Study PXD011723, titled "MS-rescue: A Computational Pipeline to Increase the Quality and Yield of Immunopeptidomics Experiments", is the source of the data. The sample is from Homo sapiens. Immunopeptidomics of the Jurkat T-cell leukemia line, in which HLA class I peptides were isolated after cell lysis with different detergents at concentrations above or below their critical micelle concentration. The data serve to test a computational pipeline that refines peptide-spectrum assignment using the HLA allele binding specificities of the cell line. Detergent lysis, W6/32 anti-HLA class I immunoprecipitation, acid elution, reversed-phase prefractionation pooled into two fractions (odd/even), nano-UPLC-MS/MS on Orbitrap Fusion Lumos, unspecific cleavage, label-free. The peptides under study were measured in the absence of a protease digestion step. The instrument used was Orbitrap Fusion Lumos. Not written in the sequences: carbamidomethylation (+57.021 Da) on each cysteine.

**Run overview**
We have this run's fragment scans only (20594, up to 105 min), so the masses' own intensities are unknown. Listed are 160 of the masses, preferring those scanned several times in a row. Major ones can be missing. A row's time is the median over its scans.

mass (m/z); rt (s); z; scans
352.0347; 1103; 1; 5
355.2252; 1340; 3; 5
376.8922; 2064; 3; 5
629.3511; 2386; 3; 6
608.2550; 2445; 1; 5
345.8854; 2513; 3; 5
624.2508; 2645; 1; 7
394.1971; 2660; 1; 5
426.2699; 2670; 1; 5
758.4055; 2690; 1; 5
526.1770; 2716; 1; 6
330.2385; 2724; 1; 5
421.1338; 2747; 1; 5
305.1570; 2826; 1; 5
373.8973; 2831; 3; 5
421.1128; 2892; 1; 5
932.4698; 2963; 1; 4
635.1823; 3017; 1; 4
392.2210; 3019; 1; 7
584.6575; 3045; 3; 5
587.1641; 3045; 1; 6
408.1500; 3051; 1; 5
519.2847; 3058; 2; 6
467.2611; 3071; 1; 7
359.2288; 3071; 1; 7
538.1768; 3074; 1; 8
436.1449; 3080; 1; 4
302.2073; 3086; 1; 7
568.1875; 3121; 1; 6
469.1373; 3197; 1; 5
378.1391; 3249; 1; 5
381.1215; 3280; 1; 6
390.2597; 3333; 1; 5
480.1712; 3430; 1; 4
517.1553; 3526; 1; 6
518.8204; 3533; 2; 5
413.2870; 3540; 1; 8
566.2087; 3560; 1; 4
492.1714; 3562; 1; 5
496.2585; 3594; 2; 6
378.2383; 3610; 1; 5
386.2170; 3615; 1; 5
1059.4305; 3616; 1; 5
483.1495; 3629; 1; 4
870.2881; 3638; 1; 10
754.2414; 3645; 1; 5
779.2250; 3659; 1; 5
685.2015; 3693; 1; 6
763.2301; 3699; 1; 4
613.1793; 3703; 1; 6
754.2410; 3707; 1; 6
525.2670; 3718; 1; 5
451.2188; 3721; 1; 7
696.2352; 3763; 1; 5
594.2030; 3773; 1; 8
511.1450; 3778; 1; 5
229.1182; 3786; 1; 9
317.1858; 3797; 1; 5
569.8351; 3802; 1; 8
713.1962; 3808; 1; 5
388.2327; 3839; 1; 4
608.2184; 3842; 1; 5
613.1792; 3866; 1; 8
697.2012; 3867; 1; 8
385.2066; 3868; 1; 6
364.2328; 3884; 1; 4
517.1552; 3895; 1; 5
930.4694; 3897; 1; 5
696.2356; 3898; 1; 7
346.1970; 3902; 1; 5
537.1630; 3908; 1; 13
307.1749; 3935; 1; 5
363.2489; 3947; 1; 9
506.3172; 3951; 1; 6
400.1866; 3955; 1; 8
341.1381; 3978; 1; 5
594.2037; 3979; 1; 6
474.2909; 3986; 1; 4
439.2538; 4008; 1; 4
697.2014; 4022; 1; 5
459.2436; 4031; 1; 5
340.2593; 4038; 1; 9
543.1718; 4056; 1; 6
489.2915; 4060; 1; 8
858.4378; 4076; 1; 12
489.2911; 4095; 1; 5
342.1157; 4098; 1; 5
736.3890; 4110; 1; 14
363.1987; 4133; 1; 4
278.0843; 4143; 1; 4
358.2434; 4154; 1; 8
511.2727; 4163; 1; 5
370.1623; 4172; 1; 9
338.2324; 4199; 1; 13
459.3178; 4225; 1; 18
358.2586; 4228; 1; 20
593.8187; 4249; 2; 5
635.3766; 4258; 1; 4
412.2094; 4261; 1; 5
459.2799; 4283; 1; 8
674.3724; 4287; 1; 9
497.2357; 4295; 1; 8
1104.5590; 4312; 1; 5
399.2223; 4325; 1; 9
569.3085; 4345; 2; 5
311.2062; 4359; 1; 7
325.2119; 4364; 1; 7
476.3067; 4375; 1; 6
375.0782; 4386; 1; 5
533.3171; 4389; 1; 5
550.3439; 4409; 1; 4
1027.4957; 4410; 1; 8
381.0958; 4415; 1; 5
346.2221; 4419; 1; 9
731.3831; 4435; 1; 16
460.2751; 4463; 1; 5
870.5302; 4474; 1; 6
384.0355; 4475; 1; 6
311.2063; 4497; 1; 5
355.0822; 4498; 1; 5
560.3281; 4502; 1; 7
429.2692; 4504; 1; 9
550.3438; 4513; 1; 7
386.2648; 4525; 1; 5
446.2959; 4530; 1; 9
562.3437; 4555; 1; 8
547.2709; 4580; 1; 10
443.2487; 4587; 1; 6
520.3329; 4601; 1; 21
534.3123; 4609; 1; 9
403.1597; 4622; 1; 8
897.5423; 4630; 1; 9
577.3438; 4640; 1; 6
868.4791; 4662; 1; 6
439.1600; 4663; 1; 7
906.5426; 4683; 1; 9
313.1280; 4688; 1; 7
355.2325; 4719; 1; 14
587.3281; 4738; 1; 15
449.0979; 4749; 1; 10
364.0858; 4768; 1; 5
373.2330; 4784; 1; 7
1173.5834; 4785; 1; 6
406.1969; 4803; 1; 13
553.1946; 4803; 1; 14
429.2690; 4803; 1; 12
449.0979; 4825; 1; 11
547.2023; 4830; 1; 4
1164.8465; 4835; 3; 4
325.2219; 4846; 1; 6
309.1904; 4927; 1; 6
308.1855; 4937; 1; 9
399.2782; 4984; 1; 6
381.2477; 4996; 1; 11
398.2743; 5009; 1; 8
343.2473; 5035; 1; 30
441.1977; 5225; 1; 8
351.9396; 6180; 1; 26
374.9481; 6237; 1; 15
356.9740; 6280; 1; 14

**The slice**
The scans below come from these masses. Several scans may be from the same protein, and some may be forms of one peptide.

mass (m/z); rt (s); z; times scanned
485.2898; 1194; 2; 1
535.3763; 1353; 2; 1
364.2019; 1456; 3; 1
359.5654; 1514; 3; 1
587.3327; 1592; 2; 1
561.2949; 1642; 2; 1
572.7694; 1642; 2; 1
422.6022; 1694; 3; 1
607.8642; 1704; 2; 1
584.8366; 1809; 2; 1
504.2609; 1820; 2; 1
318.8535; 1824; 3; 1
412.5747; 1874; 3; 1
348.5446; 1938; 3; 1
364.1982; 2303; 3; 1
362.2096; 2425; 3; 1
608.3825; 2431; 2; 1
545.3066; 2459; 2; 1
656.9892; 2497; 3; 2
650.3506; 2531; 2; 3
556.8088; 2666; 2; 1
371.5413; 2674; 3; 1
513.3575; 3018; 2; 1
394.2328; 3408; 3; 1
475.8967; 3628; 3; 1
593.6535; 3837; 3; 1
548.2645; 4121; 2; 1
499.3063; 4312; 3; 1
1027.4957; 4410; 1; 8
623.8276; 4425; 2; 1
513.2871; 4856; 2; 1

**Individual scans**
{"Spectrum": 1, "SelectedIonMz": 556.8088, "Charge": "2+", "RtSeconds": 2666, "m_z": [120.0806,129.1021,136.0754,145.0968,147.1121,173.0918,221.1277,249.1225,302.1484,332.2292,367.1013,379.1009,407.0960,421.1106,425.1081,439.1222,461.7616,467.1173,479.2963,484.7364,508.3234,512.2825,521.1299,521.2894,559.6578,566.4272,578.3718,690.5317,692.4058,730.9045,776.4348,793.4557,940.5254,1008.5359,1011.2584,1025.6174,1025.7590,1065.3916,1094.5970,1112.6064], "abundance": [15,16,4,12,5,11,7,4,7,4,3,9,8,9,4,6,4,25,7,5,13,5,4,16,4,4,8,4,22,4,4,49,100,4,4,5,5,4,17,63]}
Proposed peptides:
- ATFTNVFGKK | 99%
Source protein: Ankyrin repeat and KH domain-containing protein 1 (ANKHD1, Q8IWZ3)
Assignments: y1 = 147.1121; y3 = 332.2292; y4 = 479.2963; y5 = 578.3718; y6 = 692.4058; y7 = 793.4557; y8 = 940.5254; y9^2+ = 521.2894; b2 = 173.0918; y1-18 = 129.1021; y7-17 = 776.4348; y8-18^2+ = 461.7616; y9-18^2+ = 512.2825; b3-18 = 302.1484; a2 = 145.0968; precursor = 1112.6064; internal TF-28 = 221.1277; internal TF = 249.1225; immonium F = 120.0806

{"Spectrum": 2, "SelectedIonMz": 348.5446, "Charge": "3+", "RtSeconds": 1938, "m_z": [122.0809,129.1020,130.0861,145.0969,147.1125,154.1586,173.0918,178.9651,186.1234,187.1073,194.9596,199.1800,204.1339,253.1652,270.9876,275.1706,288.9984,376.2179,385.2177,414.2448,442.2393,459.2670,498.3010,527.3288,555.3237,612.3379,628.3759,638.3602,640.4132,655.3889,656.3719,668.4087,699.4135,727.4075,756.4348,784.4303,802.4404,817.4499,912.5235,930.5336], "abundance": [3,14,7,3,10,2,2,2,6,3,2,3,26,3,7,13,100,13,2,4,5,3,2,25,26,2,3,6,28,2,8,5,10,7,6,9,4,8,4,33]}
Proposed peptides:
- ILRDGITAGK | 99%
Source protein: Butyrophilin subfamily 3 member A1 (BTN3A1, O00481) (or a close relative)
Assignments: y1 = 147.1125; y2 = 204.1339; y3 = 275.1706; y4 = 376.2179; y8 = 817.4499; y9 = 930.5336; b4 = 498.3010; b5 = 555.3237; b6 = 668.4087; y1-18 = 129.1020; y1-17 = 130.0861; y2-18 = 186.1234; y2-17 = 187.1073; y9-18 = 912.5235; a2 = 199.1800; a5 = 527.3288; a6 = 640.4132; internal LRD = 385.2177; internal LRDG = 442.2393

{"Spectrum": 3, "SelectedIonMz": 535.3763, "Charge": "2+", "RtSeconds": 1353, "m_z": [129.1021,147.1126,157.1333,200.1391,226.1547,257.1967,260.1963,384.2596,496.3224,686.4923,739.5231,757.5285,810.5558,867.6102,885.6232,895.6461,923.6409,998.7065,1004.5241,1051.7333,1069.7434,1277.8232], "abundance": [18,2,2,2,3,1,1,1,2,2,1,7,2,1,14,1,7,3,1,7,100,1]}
Proposed peptides:
- ALKAKKAVLK | 99%
Source protein: Large ribosomal subunit protein uL23 (RPL23A, P62750)
Assignments: y1 = 147.1126; y2 = 260.1963; y6 = 686.4923; y7 = 757.5285; y8 = 885.6232; y9 = 998.7065; b4 = 384.2596; b8 = 810.5558; b9 = 923.6409; y1-18 = 129.1021; a2 = 157.1333; a9 = 895.6461; precursor = 1069.7434

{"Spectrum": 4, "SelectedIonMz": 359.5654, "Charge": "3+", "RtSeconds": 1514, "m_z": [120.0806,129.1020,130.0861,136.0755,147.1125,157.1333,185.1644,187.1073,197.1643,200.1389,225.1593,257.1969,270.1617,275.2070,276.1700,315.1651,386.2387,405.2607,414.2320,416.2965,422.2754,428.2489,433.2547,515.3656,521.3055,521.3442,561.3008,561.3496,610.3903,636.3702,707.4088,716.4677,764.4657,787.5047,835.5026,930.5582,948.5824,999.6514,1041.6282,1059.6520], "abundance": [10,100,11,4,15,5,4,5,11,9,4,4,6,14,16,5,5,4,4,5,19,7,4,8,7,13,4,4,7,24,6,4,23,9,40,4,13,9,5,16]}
Proposed peptides:
- KIAKDVFKK | 99%
Source protein: Long-chain fatty acid transport protein 4 (SLC27A4, Q6P1M0)
Assignments: y1 = 147.1125; y2 = 275.2070; y3 = 422.2754; y4 = 521.3442; y5 = 636.3702; y6 = 764.4657; y7 = 835.5026; y8 = 948.5824; y1-18 = 129.1020; y1-17 = 130.0861; y2-18 = 257.1969; b2-17 = 225.1593; b5-17^2+ = 270.1617; internal AK = 200.1389; internal FK = 276.1700; internal AKD = 315.1651; internal AKDV = 414.2320; internal IAKD = 428.2489; immonium F = 120.0806

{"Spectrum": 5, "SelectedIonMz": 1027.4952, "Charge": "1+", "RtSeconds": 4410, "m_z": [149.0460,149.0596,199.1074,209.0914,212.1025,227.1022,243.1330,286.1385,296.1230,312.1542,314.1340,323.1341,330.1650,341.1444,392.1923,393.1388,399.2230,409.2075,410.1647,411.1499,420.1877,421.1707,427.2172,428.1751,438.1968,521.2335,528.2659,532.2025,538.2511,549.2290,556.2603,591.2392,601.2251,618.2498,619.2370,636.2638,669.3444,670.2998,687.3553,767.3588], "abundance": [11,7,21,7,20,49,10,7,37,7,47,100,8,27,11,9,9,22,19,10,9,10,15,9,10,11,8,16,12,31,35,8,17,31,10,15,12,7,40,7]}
Proposed peptides:
- EPNPESLEL | 99%
Source protein: Hypoxia-inducible factor 1-alpha (HIF1A, Q16665)
Assignments: y6 = 687.3553; b2 = 227.1022; b3 = 341.1444; b4 = 438.1968; b7 = 767.3588; y2-18 = 243.1330; y6-18 = 669.3444; b4-18 = 420.1877; b4-17 = 421.1707; b5-18 = 549.2290; b6-18 = 636.2638; a2 = 199.1074; internal PES-18 = 296.1230; internal ESL-18 = 312.1542; internal PES = 314.1340; internal ESL = 330.1650; internal PESL = 427.2172; internal NPES = 428.1751; internal PESLE = 556.2603

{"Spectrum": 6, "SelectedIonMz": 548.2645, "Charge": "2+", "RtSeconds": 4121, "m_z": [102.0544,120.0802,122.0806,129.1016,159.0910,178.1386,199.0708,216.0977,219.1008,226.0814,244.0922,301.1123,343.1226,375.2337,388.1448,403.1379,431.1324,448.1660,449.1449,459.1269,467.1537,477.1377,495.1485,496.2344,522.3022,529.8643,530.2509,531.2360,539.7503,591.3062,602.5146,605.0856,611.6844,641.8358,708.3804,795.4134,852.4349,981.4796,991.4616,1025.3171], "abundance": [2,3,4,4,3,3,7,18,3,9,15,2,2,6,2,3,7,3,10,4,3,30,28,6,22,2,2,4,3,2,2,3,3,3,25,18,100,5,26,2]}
Proposed peptides:
- NEGSWFRSL | 99%
Source protein: Protein NipSnap homolog 1 (NIPSNAP1, Q9BPW8)
Assignments: y3 = 375.2337; y4 = 522.3022; y5 = 708.3804; y6 = 795.4134; y7 = 852.4349; y8 = 981.4796; b2 = 244.0922; b3 = 301.1123; b4 = 388.1448; b2-18 = 226.0814; a2 = 216.0977; precursor-17^2+ = 539.7503; immonium E = 102.0544; immonium F = 120.0802; immonium W = 159.0910

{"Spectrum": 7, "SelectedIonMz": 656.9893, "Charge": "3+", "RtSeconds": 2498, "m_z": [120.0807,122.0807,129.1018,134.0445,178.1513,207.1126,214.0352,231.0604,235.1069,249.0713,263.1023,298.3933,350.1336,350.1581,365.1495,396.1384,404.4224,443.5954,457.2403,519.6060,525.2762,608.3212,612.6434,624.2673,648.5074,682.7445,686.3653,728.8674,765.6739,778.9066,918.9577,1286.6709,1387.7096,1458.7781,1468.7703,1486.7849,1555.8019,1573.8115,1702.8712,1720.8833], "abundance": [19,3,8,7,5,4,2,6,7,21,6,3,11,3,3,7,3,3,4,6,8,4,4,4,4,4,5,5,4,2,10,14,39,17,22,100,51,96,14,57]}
Proposed peptides:
- TDRETGKLKGEATVSFDD | 90%
Source protein: RNA-binding protein FUS (FUS, P35637)
Assignments: y1 = 134.0445; y2 = 249.0713; y3 = 396.1384; b11^2+ = 608.3212; b12 = 1286.6709; b13 = 1387.7096; b14 = 1486.7849; b15 = 1573.8115; b16 = 1720.8833; y2-18 = 231.0604; b14-18 = 1468.7703; b15-18 = 1555.8019; b15-17^2+ = 778.9066; b16-18 = 1702.8712; internal SF-28 = 207.1126; internal SF = 235.1069; internal FD = 263.1023; internal SFD = 350.1336; immonium F = 120.0807

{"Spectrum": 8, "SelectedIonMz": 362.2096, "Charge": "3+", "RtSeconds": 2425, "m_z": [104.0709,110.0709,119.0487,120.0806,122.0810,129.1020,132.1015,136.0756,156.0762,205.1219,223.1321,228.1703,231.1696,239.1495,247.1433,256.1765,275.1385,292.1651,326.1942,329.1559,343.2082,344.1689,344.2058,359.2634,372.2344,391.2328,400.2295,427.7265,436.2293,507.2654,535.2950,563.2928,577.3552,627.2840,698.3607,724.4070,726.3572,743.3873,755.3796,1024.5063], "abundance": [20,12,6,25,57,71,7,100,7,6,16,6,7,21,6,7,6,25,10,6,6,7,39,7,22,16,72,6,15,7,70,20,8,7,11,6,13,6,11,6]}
Proposed peptides:
- VRSGYYKVL | 99%
Source protein: Large ribosomal subunit protein uL15 (RPL27A, P46776)
Assignments: y1 = 132.1015; y2 = 231.1696; y3 = 359.2634; b2 = 256.1765; b3 = 343.2082; b4 = 400.2295; b5 = 563.2928; b6 = 726.3572; b7^2+ = 427.7265; b2-17 = 239.1495; b2-17^2+ = 120.0806; a4 = 372.2344; a5 = 535.2950; a6 = 698.3607; internal YKV = 391.2328; immonium Y = 136.0756

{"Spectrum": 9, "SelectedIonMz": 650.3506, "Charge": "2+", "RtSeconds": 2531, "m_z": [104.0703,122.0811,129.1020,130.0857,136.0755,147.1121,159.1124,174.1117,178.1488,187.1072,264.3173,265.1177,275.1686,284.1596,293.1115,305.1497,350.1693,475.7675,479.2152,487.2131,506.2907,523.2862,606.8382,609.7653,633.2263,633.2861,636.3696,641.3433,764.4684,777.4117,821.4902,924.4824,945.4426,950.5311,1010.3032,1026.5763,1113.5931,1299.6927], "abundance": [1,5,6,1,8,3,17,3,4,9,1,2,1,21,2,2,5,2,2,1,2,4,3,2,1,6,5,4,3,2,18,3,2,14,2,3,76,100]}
Proposed peptides:
- SVYEGKIFTQK | 99%
Source protein: Protein ELYS (AHCTF1, Q8WYP5)
Assignments: y1 = 147.1121; y2 = 275.1686; y4 = 523.2862; y5 = 636.3696; y6 = 764.4684; y7 = 821.4902; y8 = 950.5311; y8^2+ = 475.7675; y9 = 1113.5931; y10^2+ = 606.8382; b2 = 187.1072; b3 = 350.1693; b4 = 479.2152; b7 = 777.4117; b8 = 924.4824; y1-18 = 129.1020; y1-17 = 130.0857; a2 = 159.1124; precursor-18^2+ = 641.3433; precursor = 1299.6927; internal YE-28 = 265.1177; internal YE = 293.1115; immonium Y = 136.0755

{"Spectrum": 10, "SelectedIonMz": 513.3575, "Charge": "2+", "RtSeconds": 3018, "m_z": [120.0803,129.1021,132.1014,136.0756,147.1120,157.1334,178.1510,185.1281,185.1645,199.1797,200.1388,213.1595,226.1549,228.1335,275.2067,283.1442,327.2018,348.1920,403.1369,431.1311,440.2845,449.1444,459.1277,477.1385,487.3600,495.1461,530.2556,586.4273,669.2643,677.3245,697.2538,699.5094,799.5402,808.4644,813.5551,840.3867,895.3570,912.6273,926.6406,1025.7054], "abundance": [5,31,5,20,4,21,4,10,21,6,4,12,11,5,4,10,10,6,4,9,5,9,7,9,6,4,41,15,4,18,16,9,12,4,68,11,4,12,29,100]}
Proposed peptides:
- VLNLVIVKK | 99%
Source protein: Small ribosomal subunit protein eS6 (RPS6, P62753)
Assignments: y1 = 147.1120; y2 = 275.2067; y4 = 487.3600; y5 = 586.4273; y6 = 699.5094; y7 = 813.5551; y8 = 926.6406; b2 = 213.1595; b3 = 327.2018; b4 = 440.2845; y1-18 = 129.1021; a2 = 185.1645; precursor = 1025.7054

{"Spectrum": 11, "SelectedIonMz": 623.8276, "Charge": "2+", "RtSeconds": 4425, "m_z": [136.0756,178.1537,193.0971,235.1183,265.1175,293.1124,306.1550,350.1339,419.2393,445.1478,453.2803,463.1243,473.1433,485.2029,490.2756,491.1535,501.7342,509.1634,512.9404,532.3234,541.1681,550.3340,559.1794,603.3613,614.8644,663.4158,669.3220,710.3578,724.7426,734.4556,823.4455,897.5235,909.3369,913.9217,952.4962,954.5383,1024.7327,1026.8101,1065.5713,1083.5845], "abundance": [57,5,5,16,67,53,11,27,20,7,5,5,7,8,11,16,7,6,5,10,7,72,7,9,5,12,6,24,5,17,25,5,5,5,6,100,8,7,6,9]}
Proposed peptides:
- YEGYALPHAIL | 99%
Source protein: Actin, cytoplasmic 2 (ACTG1, P63261) (or a close relative)
Assignments: y4 = 453.2803; y5 = 550.3340; y6 = 663.4158; y7 = 734.4556; y8 = 897.5235; y9 = 954.5383; y10 = 1083.5845; b2 = 293.1124; b3 = 350.1339; b9^2+ = 501.7342; y10-18 = 1065.5713; a2 = 265.1175; internal PH = 235.1183; internal PHA = 306.1550; internal ALPH = 419.2393; immonium Y = 136.0756

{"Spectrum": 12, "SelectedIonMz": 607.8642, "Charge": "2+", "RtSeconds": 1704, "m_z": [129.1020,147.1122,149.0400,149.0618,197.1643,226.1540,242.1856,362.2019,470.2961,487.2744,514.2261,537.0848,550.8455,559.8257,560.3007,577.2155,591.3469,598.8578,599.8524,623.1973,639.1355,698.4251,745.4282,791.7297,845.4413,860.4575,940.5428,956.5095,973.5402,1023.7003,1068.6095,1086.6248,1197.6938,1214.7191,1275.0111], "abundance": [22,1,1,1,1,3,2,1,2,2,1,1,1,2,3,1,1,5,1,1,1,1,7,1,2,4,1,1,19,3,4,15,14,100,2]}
Proposed peptides:
- KILDNRISQK | 99%
Source protein: Mannose-6-phosphate isomerase (MPI, P34949)
Assignments: y1 = 147.1122; y3 = 362.2019; y6 = 745.4282; y7 = 860.4575; y8 = 973.5402; y8^2+ = 487.2744; y9 = 1086.6248; b2 = 242.1856; b4 = 470.2961; b9 = 1068.6095; y1-18 = 129.1020; y8-17 = 956.5095; precursor-18^2+ = 598.8578; precursor = 1214.7191

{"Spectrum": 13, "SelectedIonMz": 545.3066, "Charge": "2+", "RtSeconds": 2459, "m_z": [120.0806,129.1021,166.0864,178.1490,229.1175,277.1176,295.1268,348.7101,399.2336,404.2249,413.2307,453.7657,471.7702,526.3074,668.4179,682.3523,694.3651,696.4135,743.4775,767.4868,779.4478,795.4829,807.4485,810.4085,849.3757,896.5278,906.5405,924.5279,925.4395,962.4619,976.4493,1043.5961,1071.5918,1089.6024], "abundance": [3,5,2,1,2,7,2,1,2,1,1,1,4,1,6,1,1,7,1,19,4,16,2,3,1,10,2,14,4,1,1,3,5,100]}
Proposed peptides:
- RPSGKGIVEF | 90%
Source protein: Non-POU domain-containing octamer-binding protein (NONO, Q15233)
Assignments: y1 = 166.0864; y2 = 295.1268; b5 = 526.3074; b7 = 696.4135; b7^2+ = 348.7101; b8 = 795.4829; b9 = 924.5279; y2-18 = 277.1176; b9-18^2+ = 453.7657; a7 = 668.4179; a8 = 767.4868; a9 = 896.5278; precursor = 1089.6024; immonium F = 120.0806

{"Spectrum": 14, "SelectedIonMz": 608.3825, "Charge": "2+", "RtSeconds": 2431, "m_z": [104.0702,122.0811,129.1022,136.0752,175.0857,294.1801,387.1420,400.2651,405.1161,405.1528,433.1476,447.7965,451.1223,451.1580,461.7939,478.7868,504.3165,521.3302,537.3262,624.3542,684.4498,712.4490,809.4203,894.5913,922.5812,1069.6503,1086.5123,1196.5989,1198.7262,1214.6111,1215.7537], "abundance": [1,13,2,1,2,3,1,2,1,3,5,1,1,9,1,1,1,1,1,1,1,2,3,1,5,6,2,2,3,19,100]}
Proposed peptides:
- RVKTNLPIFK | 90%
Source protein: Sorting nexin-3 (SNX3, O60493)
Assignments: y2 = 294.1801; y4 = 504.3165; b6 = 712.4490; b8 = 922.5812; b8^2+ = 461.7939; b9 = 1069.6503; y1-18 = 129.1022; y9-18^2+ = 521.3302; a6 = 684.4498; a8 = 894.5913; precursor = 1215.7537

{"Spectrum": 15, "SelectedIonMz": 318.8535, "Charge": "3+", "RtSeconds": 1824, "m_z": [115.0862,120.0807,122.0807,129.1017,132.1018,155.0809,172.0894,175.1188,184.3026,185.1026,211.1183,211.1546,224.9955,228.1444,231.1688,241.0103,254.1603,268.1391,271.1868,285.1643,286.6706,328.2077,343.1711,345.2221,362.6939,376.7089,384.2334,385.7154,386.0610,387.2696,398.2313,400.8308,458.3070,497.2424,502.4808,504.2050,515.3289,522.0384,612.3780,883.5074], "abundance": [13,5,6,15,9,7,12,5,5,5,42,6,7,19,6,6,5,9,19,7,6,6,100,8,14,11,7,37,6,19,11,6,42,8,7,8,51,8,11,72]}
Proposed peptides:
- ARDPGARVL | 99%
Source protein: Apoptosis-inducing factor 1, mitochondrial (AIFM1, O95831)
Assignments: y1 = 132.1018; y2 = 231.1688; y3 = 387.2696; y4 = 458.3070; y5 = 515.3289; y6 = 612.3780; y8 = 883.5074; b2 = 228.1444; b3 = 343.1711; b3^2+ = 172.0894; b5 = 497.2424; b7^2+ = 362.6939; b2-17 = 211.1183; internal PG = 155.0809; internal GAR = 285.1643; internal GARV = 384.2334

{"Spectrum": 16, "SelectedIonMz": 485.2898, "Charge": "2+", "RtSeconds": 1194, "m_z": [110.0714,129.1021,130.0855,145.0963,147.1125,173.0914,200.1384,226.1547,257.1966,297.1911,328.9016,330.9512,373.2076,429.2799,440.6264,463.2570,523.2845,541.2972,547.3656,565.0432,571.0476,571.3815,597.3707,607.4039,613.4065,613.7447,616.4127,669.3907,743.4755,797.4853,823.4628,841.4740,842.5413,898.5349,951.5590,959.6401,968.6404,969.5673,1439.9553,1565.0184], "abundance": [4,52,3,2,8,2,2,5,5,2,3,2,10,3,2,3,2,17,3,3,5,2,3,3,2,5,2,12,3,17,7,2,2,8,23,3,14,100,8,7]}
Proposed peptides:
- ATKKPAPEK | 99%
Source protein: Large ribosomal subunit protein uL4 (RPL4, P36578)
Assignments: y1 = 147.1125; y3 = 373.2076; y5 = 541.2972; y6 = 669.3907; y7 = 797.4853; y8 = 898.5349; b2 = 173.0914; b4 = 429.2799; b6 = 597.3707; b8 = 823.4628; y1-18 = 129.1021; y1-17 = 130.0855; y5-18 = 523.2845; a2 = 145.0963; precursor = 969.5673; internal KPA = 297.1911

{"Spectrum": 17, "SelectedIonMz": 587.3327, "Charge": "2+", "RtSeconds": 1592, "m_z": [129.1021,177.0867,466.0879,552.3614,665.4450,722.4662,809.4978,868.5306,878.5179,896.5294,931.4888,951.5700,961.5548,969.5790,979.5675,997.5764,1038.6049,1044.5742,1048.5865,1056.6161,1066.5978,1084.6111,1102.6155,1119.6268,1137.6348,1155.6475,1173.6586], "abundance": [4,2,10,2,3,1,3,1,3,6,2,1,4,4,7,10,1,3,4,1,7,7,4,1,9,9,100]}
Proposed peptides:
- APRKVLGSSTSA | 99%
Source protein: PCNA-associated factor (PCLAF, Q15004)
Assignments: y2 = 177.0867; y11 = 1102.6155; b5 = 552.3614; b6 = 665.4450; b7 = 722.4662; b8 = 809.4978; b9 = 896.5294; b10 = 997.5764; b11 = 1084.6111; b9-18 = 878.5179; b10-18 = 979.5675; b11-18 = 1066.5978; a9 = 868.5306; a10 = 969.5790; a11 = 1056.6161; precursor = 1173.6586

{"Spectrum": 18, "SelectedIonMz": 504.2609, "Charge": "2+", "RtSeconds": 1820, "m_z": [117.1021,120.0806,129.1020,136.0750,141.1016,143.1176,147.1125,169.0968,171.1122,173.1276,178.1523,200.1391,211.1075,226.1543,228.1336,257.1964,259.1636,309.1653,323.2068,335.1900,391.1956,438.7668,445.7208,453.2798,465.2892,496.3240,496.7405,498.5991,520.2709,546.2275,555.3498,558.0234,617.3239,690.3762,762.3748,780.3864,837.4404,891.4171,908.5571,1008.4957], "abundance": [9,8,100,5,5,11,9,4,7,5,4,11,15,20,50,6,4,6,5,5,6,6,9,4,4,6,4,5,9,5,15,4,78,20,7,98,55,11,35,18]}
Proposed peptides:
- VQYPGQTSK | 99%
Source protein: Nipped-B-like protein (NIPBL, Q6KC79)
Assignments: y1 = 147.1125; y3 = 335.1900; y5 = 520.2709; y6 = 617.3239; y6^2+ = 309.1653; y7 = 780.3864; b2 = 228.1336; b3 = 391.1956; y1-18 = 129.1020; y7-18 = 762.3748; y8-17 = 891.4171; y8-18^2+ = 445.7208; b2-17 = 211.1075; a2 = 200.1391; immonium Y = 136.0750

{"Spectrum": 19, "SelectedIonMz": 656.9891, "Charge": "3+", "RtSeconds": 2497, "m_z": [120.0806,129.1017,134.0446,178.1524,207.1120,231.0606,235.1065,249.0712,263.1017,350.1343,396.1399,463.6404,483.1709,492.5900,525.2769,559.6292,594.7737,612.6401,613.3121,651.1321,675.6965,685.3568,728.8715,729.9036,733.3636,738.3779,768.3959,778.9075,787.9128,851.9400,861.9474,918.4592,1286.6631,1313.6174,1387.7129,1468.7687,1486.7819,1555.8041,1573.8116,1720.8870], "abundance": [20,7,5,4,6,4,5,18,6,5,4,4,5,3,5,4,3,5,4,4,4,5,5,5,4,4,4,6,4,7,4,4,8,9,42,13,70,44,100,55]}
Same precursor as scan 7 and at about the same time. The peaks in common include that scan's b12, b13, b14, b15, b16, y1, y2 and y3.
Proposed peptides:
- TDRETGKLKGEATVSFDD | 90%
Source protein: RNA-binding protein FUS (FUS, P35637)
Assignments: y1 = 134.0446; y2 = 249.0712; y3 = 396.1399; y4 = 483.1709; b12 = 1286.6631; b13 = 1387.7129; b14 = 1486.7819; b15 = 1573.8116; b16 = 1720.8870; b17^2+ = 918.4592; y2-18 = 231.0606; b13-18^2+ = 685.3568; b14-18 = 1468.7687; b15-18 = 1555.8041; b16-18^2+ = 851.9400; internal SF-28 = 207.1120; internal SF = 235.1065; internal FD = 263.1017; internal SFD = 350.1343; immonium F = 120.0806

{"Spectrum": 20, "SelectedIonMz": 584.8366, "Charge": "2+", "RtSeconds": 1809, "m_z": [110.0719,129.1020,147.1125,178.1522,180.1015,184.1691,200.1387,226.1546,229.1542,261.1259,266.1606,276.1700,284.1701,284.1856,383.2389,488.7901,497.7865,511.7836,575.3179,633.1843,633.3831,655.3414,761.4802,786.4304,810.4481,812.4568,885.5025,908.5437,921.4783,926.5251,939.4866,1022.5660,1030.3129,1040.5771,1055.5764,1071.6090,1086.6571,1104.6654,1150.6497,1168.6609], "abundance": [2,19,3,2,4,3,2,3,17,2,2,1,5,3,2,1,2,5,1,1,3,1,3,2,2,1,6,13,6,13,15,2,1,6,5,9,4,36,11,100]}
Proposed peptides:
- LM[+15.9949]FKHLVHK | 99%
Source protein: Ribonucleoside-diphosphate reductase subunit M2 (RRM2, P31350)
Assignments: y1 = 147.1125; y2 = 284.1701; y3 = 383.2389; y5 = 633.3831; y6 = 761.4802; y7 = 908.5437; y8 = 1055.5764; b2 = 261.1259; b6 = 786.4304; b7 = 885.5025; b8 = 1022.5660; b8^2+ = 511.7836; y1-18 = 129.1020; y2-18 = 266.1606; b5-18 = 655.3414; precursor = 1168.6609; immonium H = 110.0719

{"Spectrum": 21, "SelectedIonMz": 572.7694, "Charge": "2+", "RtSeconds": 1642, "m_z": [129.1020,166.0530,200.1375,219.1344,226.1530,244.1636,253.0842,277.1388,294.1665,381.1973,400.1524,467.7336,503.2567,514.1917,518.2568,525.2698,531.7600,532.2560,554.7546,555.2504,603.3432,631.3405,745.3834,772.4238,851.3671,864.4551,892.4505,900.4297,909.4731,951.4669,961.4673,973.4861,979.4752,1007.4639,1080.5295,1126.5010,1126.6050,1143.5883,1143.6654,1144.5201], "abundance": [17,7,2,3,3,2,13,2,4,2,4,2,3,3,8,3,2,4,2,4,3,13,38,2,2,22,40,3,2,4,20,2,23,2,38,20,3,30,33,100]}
Proposed peptides:
- HRSHLNFSM[+15.9949] | 99%
Source protein: Nuclear pore complex protein Nup153 (NUP153, P49790)
Assignments: y1 = 166.0530; y2 = 253.0842; y3 = 400.1524; y4 = 514.1917; y7 = 851.3671; y8 = 1007.4639; b2 = 294.1665; b3 = 381.1973; b4 = 518.2568; b5 = 631.3405; b6 = 745.3834; b7 = 892.4505; b8 = 979.4752; b2-17 = 277.1388; b8-18 = 961.4673; a5 = 603.3432; a7 = 864.4551; precursor = 1144.5201

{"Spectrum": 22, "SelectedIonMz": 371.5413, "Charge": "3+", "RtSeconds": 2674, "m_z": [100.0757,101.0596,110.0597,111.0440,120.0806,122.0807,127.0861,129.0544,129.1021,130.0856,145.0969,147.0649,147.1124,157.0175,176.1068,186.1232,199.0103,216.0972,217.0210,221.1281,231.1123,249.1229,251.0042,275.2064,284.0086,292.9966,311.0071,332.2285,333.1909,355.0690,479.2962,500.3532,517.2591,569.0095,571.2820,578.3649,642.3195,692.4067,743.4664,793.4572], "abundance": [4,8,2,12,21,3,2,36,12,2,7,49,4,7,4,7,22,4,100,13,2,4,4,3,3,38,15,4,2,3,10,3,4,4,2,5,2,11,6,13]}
The same neutral mass as scan 1, at another charge and at about the same time. Recurring here: that scan's y1, y3, y4, y5, y6 and y7.
Proposed peptides:
- ATFTNVFGKK | 99%
Source protein: Ankyrin repeat and KH domain-containing protein 1 (ANKHD1, Q8IWZ3)
Assignments: y1 = 147.1124; y2 = 275.2064; y3 = 332.2285; y4 = 479.2962; y5 = 578.3649; y6 = 692.4067; y7 = 793.4572; y1-18 = 129.1021; y1-17 = 130.0856; a2 = 145.0969; immonium F = 120.0806

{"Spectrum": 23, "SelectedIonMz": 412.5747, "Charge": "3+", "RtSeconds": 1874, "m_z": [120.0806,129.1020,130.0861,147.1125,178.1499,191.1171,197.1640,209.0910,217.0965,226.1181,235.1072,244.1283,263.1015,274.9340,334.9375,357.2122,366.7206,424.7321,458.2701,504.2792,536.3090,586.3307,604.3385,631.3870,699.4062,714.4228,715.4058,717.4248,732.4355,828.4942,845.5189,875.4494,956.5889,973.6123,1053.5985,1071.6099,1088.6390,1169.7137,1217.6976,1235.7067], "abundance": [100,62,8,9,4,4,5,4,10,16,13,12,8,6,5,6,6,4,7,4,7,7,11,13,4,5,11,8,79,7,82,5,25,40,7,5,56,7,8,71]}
Proposed peptides:
- FDKITSRIQK | 99%
Source protein: Ribonucleoside-diphosphate reductase large subunit (RRM1, P23921)
Assignments: y1 = 147.1125; y5 = 631.3870; y6 = 732.4355; y6^2+ = 366.7206; y7 = 845.5189; y8 = 973.6123; y9 = 1088.6390; b2 = 263.1015; b4 = 504.2792; b7^2+ = 424.7321; y1-18 = 129.1020; y1-17 = 130.0861; y6-18 = 714.4228; y6-17 = 715.4058; y7-17 = 828.4942; y8-17 = 956.5889; b4-17^2+ = 244.1283; a2 = 235.1072; precursor = 1235.7067; internal DKI = 357.2122; internal ITSR = 458.2701; immonium F = 120.0806

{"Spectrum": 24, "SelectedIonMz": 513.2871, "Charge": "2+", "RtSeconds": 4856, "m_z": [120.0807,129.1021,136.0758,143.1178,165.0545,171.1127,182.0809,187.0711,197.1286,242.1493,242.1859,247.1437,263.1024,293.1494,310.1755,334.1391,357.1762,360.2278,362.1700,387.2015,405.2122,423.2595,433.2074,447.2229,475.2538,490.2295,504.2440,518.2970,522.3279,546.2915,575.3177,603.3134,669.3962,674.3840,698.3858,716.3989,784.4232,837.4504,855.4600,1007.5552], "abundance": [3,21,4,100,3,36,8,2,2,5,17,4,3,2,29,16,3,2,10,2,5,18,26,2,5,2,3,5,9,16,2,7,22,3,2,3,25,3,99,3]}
Proposed peptides:
- GIADFVLKY | 99%
Source protein: E3 ubiquitin-protein ligase RNFT2 (RNFT2, Q96EX2)
Assignments: y1 = 182.0809; y2 = 310.1755; y3 = 423.2595; y4 = 522.3279; y5 = 669.3962; y6 = 784.4232; y7 = 855.4600; b2 = 171.1127; b3 = 242.1493; b4 = 357.1762; b5 = 504.2440; b6 = 603.3134; b7 = 716.3989; y2-17 = 293.1494; y7-18 = 837.4504; b7-18 = 698.3858; a2 = 143.1178; a6 = 575.3177; internal AD = 187.0711; internal LK = 242.1859; internal FV = 247.1437; internal DF = 263.1024; internal ADF = 334.1391; internal FVL = 360.2278; internal DFV = 362.1700; internal ADFV = 433.2074; internal IADF = 447.2229; internal DFVL = 475.2538; immonium F = 120.0807; immonium Y = 136.0758

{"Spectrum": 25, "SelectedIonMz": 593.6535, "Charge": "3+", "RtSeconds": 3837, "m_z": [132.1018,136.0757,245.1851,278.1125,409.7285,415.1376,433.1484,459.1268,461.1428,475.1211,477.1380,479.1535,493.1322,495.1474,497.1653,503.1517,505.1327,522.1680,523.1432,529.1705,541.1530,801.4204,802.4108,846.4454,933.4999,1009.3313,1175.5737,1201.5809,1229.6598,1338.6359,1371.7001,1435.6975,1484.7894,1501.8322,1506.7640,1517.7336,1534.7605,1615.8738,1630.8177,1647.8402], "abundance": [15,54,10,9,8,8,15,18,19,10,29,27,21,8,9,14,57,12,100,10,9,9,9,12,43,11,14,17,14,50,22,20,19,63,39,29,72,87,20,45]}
Proposed peptides:
- YNELRVAPEEHPVLL | 98%
Source protein: Actin, cytoplasmic 2 (ACTG1, P63261) (or a close relative)
Assignments: y1 = 132.1018; y2 = 245.1851; y8 = 933.4999; y13 = 1501.8322; y14 = 1615.8738; b2 = 278.1125; b7 = 846.4454; b10 = 1201.5809; b11 = 1338.6359; b12 = 1435.6975; b13 = 1534.7605; b14 = 1647.8402; b13-17 = 1517.7336; b14-17 = 1630.8177; a13 = 1506.7640; immonium Y = 136.0757

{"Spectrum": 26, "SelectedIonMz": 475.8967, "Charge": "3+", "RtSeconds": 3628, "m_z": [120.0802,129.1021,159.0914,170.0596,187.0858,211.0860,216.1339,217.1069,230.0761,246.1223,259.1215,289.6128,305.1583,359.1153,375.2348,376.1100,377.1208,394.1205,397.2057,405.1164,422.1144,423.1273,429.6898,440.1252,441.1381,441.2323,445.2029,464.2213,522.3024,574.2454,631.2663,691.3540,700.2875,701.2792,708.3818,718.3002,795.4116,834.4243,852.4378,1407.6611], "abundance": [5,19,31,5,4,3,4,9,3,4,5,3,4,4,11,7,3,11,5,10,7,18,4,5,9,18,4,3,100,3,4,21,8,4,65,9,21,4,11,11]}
Relative to scan 6, the neutral mass is about 330.15 Da heavier. The peaks in common include scan 6's y3, y4, y5, y6 and y7. Shifted by that mass: that scan's b2 to 574.2454 (b5 here), b3 to 631.2663 (b6 here), b4 to 718.3002 (b7 here).
Proposed peptides:
- SKDNEGSWFRSL | 98%
Source protein: Protein NipSnap homolog 1 (NIPSNAP1, Q9BPW8)
Assignments: y3 = 375.2348; y4 = 522.3024; y5 = 708.3818; y6 = 795.4116; y7 = 852.4378; b2 = 216.1339; b4 = 445.2029; b5 = 574.2454; b6 = 631.2663; b7 = 718.3002; y5-17 = 691.3540; y7-18 = 834.4243; b7-18 = 700.2875; b7-17 = 701.2792; internal DN = 230.0761; immonium F = 120.0802; immonium W = 159.0914

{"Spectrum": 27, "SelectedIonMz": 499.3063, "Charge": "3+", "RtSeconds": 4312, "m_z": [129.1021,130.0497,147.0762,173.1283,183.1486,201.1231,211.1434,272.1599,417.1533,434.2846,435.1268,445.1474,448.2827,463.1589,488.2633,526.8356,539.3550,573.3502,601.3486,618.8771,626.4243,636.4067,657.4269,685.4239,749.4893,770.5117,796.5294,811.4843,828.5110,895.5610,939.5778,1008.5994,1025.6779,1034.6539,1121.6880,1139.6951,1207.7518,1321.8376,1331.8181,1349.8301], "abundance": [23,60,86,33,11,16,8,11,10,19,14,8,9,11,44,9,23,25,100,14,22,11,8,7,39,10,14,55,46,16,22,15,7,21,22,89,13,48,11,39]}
Proposed peptides:
- SRIMIPLKISPLQ | 95%
Source protein: Protein NipSnap homolog 1 (NIPSNAP1, Q9BPW8)
Assignments: y1 = 147.0762; y6 = 685.4239; y8 = 895.5610; y8^2+ = 448.2827; b4 = 488.2633; b5 = 601.3486; b7 = 811.4843; b8 = 939.5778; b9^2+ = 526.8356; b10 = 1139.6951; b11^2+ = 618.8771; b12 = 1349.8301; y1-17 = 130.0497; b9-18 = 1034.6539; b10-18 = 1121.6880; b12-18 = 1331.8181; a5 = 573.3502; a12 = 1321.8376; internal IS-28 = 173.1283; internal IP-28 = 183.1486; internal IS = 201.1231; internal IP = 211.1434; internal PLKIS = 539.3550; internal PLKISP = 636.4067

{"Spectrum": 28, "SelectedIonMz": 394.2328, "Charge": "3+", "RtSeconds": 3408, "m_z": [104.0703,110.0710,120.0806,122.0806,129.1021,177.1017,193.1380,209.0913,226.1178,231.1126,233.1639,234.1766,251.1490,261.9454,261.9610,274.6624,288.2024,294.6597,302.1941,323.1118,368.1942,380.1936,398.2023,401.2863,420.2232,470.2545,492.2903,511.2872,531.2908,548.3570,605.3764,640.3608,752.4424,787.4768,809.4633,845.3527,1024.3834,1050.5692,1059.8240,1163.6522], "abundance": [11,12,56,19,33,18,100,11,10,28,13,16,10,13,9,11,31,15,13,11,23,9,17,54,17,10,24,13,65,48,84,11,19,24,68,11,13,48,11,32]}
Proposed peptides:
- KDKGFGFIRL | 99%
Source protein: Non-POU domain-containing octamer-binding protein (NONO, Q15233)
Assignments: y2 = 288.2024; y3 = 401.2863; y4 = 548.3570; y5 = 605.3764; y6 = 752.4424; y7 = 809.4633; b2-18 = 226.1178; immonium F = 120.0806

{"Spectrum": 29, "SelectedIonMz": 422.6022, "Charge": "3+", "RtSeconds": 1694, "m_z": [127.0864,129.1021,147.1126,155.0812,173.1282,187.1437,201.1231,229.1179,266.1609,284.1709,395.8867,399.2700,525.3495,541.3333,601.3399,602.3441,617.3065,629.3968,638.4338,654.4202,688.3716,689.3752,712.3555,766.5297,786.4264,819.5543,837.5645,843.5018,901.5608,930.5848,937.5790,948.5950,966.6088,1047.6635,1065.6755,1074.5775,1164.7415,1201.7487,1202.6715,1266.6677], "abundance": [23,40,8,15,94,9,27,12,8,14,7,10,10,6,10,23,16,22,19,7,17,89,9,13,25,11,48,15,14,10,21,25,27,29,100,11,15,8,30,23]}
Proposed peptides:
- TVVEAKLIKHK | 99%
Source protein: Very long-chain specific acyl-CoA dehydrogenase, mitochondrial (ACADVL, P49748)
Assignments: y1 = 147.1126; y2 = 284.1709; y4 = 525.3495; y5 = 638.4338; y6 = 766.5297; y7 = 837.5645; y8 = 966.6088; y9 = 1065.6755; y10 = 1164.7415; b2 = 201.1231; y1-18 = 129.1021; y2-18 = 266.1609; y8-18 = 948.5950; y9-18 = 1047.6635; a2 = 173.1282; internal VE = 229.1179

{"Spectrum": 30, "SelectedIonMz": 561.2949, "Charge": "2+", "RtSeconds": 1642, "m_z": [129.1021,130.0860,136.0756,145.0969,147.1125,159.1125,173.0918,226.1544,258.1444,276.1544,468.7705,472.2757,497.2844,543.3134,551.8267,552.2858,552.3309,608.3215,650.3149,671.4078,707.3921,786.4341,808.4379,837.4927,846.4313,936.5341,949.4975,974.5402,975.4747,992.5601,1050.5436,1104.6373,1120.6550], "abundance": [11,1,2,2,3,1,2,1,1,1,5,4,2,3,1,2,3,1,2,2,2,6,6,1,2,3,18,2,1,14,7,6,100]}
Proposed peptides:
- ATYDKAPVEK | 99%
Source protein: Protein tyrosine phosphatase type IVA 2 (PTP4A2, Q12974)
Assignments: y1 = 147.1125; y2 = 276.1544; y4 = 472.2757; y5 = 543.3134; y6 = 671.4078; y7 = 786.4341; y8 = 949.4975; y9 = 1050.5436; b2 = 173.0918; b6 = 650.3149; b8 = 846.4313; b9 = 975.4747; y1-18 = 129.1021; y1-17 = 130.0860; y2-18 = 258.1444; a2 = 145.0969; precursor-18^2+ = 552.2858; immonium Y = 136.0756

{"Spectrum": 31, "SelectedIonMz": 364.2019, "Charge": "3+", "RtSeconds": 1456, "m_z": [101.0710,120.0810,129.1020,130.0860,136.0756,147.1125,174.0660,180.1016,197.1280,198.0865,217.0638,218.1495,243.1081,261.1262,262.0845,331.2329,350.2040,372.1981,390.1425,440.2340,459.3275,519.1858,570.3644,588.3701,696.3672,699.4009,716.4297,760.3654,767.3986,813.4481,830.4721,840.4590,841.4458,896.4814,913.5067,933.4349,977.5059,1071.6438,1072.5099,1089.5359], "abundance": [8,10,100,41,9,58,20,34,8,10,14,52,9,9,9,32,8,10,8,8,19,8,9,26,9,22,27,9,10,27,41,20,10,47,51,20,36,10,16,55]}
Proposed peptides:
- IM[+15.9949]NQEKLAK | 99%
Source protein: Transcription factor BTF3 (BTF3, P20290)
Assignments: y1 = 147.1125; y2 = 218.1495; y3 = 331.2329; y4 = 459.3275; y5 = 588.3701; y6 = 716.4297; y7 = 830.4721; y8 = 977.5059; b2 = 261.1262; b6 = 760.3654; y1-18 = 129.1020; y1-17 = 130.0860; y5-18 = 570.3644; y6-17 = 699.4009; y6-17^2+ = 350.2040; y7-17 = 813.4481; y8-64 = 913.5067; b2-64 = 197.1280; b6-64 = 696.3672; internal NQ = 243.1081; internal M[+15.9949]N = 262.0845; internal M[+15.9949]NQ = 390.1425; internal M[+15.9949]NQE = 519.1858; immonium Q = 101.0710

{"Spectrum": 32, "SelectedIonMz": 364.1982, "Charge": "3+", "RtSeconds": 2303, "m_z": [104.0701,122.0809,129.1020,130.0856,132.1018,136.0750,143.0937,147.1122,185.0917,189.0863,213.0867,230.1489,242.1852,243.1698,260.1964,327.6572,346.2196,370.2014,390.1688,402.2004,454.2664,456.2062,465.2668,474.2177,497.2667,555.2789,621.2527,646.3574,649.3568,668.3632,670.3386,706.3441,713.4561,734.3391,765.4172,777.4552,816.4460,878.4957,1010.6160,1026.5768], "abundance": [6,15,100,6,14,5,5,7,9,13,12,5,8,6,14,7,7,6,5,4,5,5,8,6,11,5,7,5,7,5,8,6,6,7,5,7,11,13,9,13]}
Proposed peptides:
- PDTKEM[+15.9949]LKL | 99%
Source protein: Small ribosomal subunit protein eS17 (RPS17, P08708)
Assignments: y1 = 132.1018; y2 = 260.1964; y5 = 649.3568; y6 = 777.4552; y7 = 878.4957; y8^2+ = 497.2667; b2 = 213.0867; y2-18 = 242.1852; y2-17 = 243.1698; y6-64 = 713.4561; y8-64^2+ = 465.2668; a2 = 185.0917; internal EM[+15.9949]L = 390.1688; internal DTKE = 474.2177

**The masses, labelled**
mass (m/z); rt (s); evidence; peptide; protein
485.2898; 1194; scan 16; ATKKPAPEK; RPL4
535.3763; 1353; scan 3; ALKAKKAVLK; RPL23A
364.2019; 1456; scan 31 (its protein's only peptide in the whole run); IM[+15.9949]NQEKLAK; BTF3 (rests on one peptide)
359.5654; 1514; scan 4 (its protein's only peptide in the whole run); KIAKDVFKK; SLC27A4 (rests on one peptide)
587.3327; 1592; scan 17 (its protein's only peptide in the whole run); APRKVLGSSTSA; PCLAF (rests on one peptide)
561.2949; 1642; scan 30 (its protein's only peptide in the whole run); ATYDKAPVEK; PTP4A2 (rests on one peptide)
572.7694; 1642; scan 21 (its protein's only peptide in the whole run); HRSHLNFSM[+15.9949]; NUP153 (rests on one peptide)
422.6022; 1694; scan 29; TVVEAKLIKHK; ACADVL
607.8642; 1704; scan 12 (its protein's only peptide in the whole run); KILDNRISQK; MPI (rests on one peptide)
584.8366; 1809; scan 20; LM[+15.9949]FKHLVHK; RRM2
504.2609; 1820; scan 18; VQYPGQTSK; NIPBL
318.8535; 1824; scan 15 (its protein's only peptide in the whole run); ARDPGARVL; AIFM1 (rests on one peptide)
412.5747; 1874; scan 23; FDKITSRIQK; RRM1
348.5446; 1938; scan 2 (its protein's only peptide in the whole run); ILRDGITAGK; BTN3A1 (or a close relative) (rests on one peptide)
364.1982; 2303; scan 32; PDTKEM[+15.9949]LKL; RPS17
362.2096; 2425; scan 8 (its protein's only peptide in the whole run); VRSGYYKVL; RPL27A (rests on one peptide)
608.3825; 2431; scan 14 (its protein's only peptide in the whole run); RVKTNLPIFK; SNX3 (rests on one peptide)
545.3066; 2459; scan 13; RPSGKGIVEF; NONO
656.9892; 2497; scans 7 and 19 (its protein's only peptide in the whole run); TDRETGKLKGEATVSFDD; FUS (rests on one peptide)
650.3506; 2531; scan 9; SVYEGKIFTQK; AHCTF1
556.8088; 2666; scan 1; ATFTNVFGKK; ANKHD1
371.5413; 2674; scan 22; ATFTNVFGKK; ANKHD1
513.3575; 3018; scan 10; VLNLVIVKK; RPS6
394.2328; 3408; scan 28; KDKGFGFIRL; NONO
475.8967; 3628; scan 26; SKDNEGSWFRSL; NIPSNAP1
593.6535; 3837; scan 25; YNELRVAPEEHPVLL; ACTG1 (or a close relative)
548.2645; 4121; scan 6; NEGSWFRSL; NIPSNAP1
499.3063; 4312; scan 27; SRIMIPLKISPLQ; NIPSNAP1
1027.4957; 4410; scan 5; EPNPESLEL; HIF1A
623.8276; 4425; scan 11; YEGYALPHAIL; ACTG1 (or a close relative)
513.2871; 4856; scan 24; GIADFVLKY; RNFT2

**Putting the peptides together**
- Scans 6, 26 and 27: 3 peptides of Protein NipSnap homolog 1 (NIPSNAP1, Q9BPW8). These scans cover residues 36-47 and 272-284 of its 284 residues.
- Scans 11 and 25: 2 peptides of Actin, cytoplasmic 2 (ACTG1, P63261). These scans cover residues 91-105 and 166-176 of its 375 residues. Each could also come from a close relative.
- Scans 13 and 28: 2 peptides of Non-POU domain-containing octamer-binding protein (NONO, Q15233). These scans cover residues 107-116 and 186-195 of its 471 residues.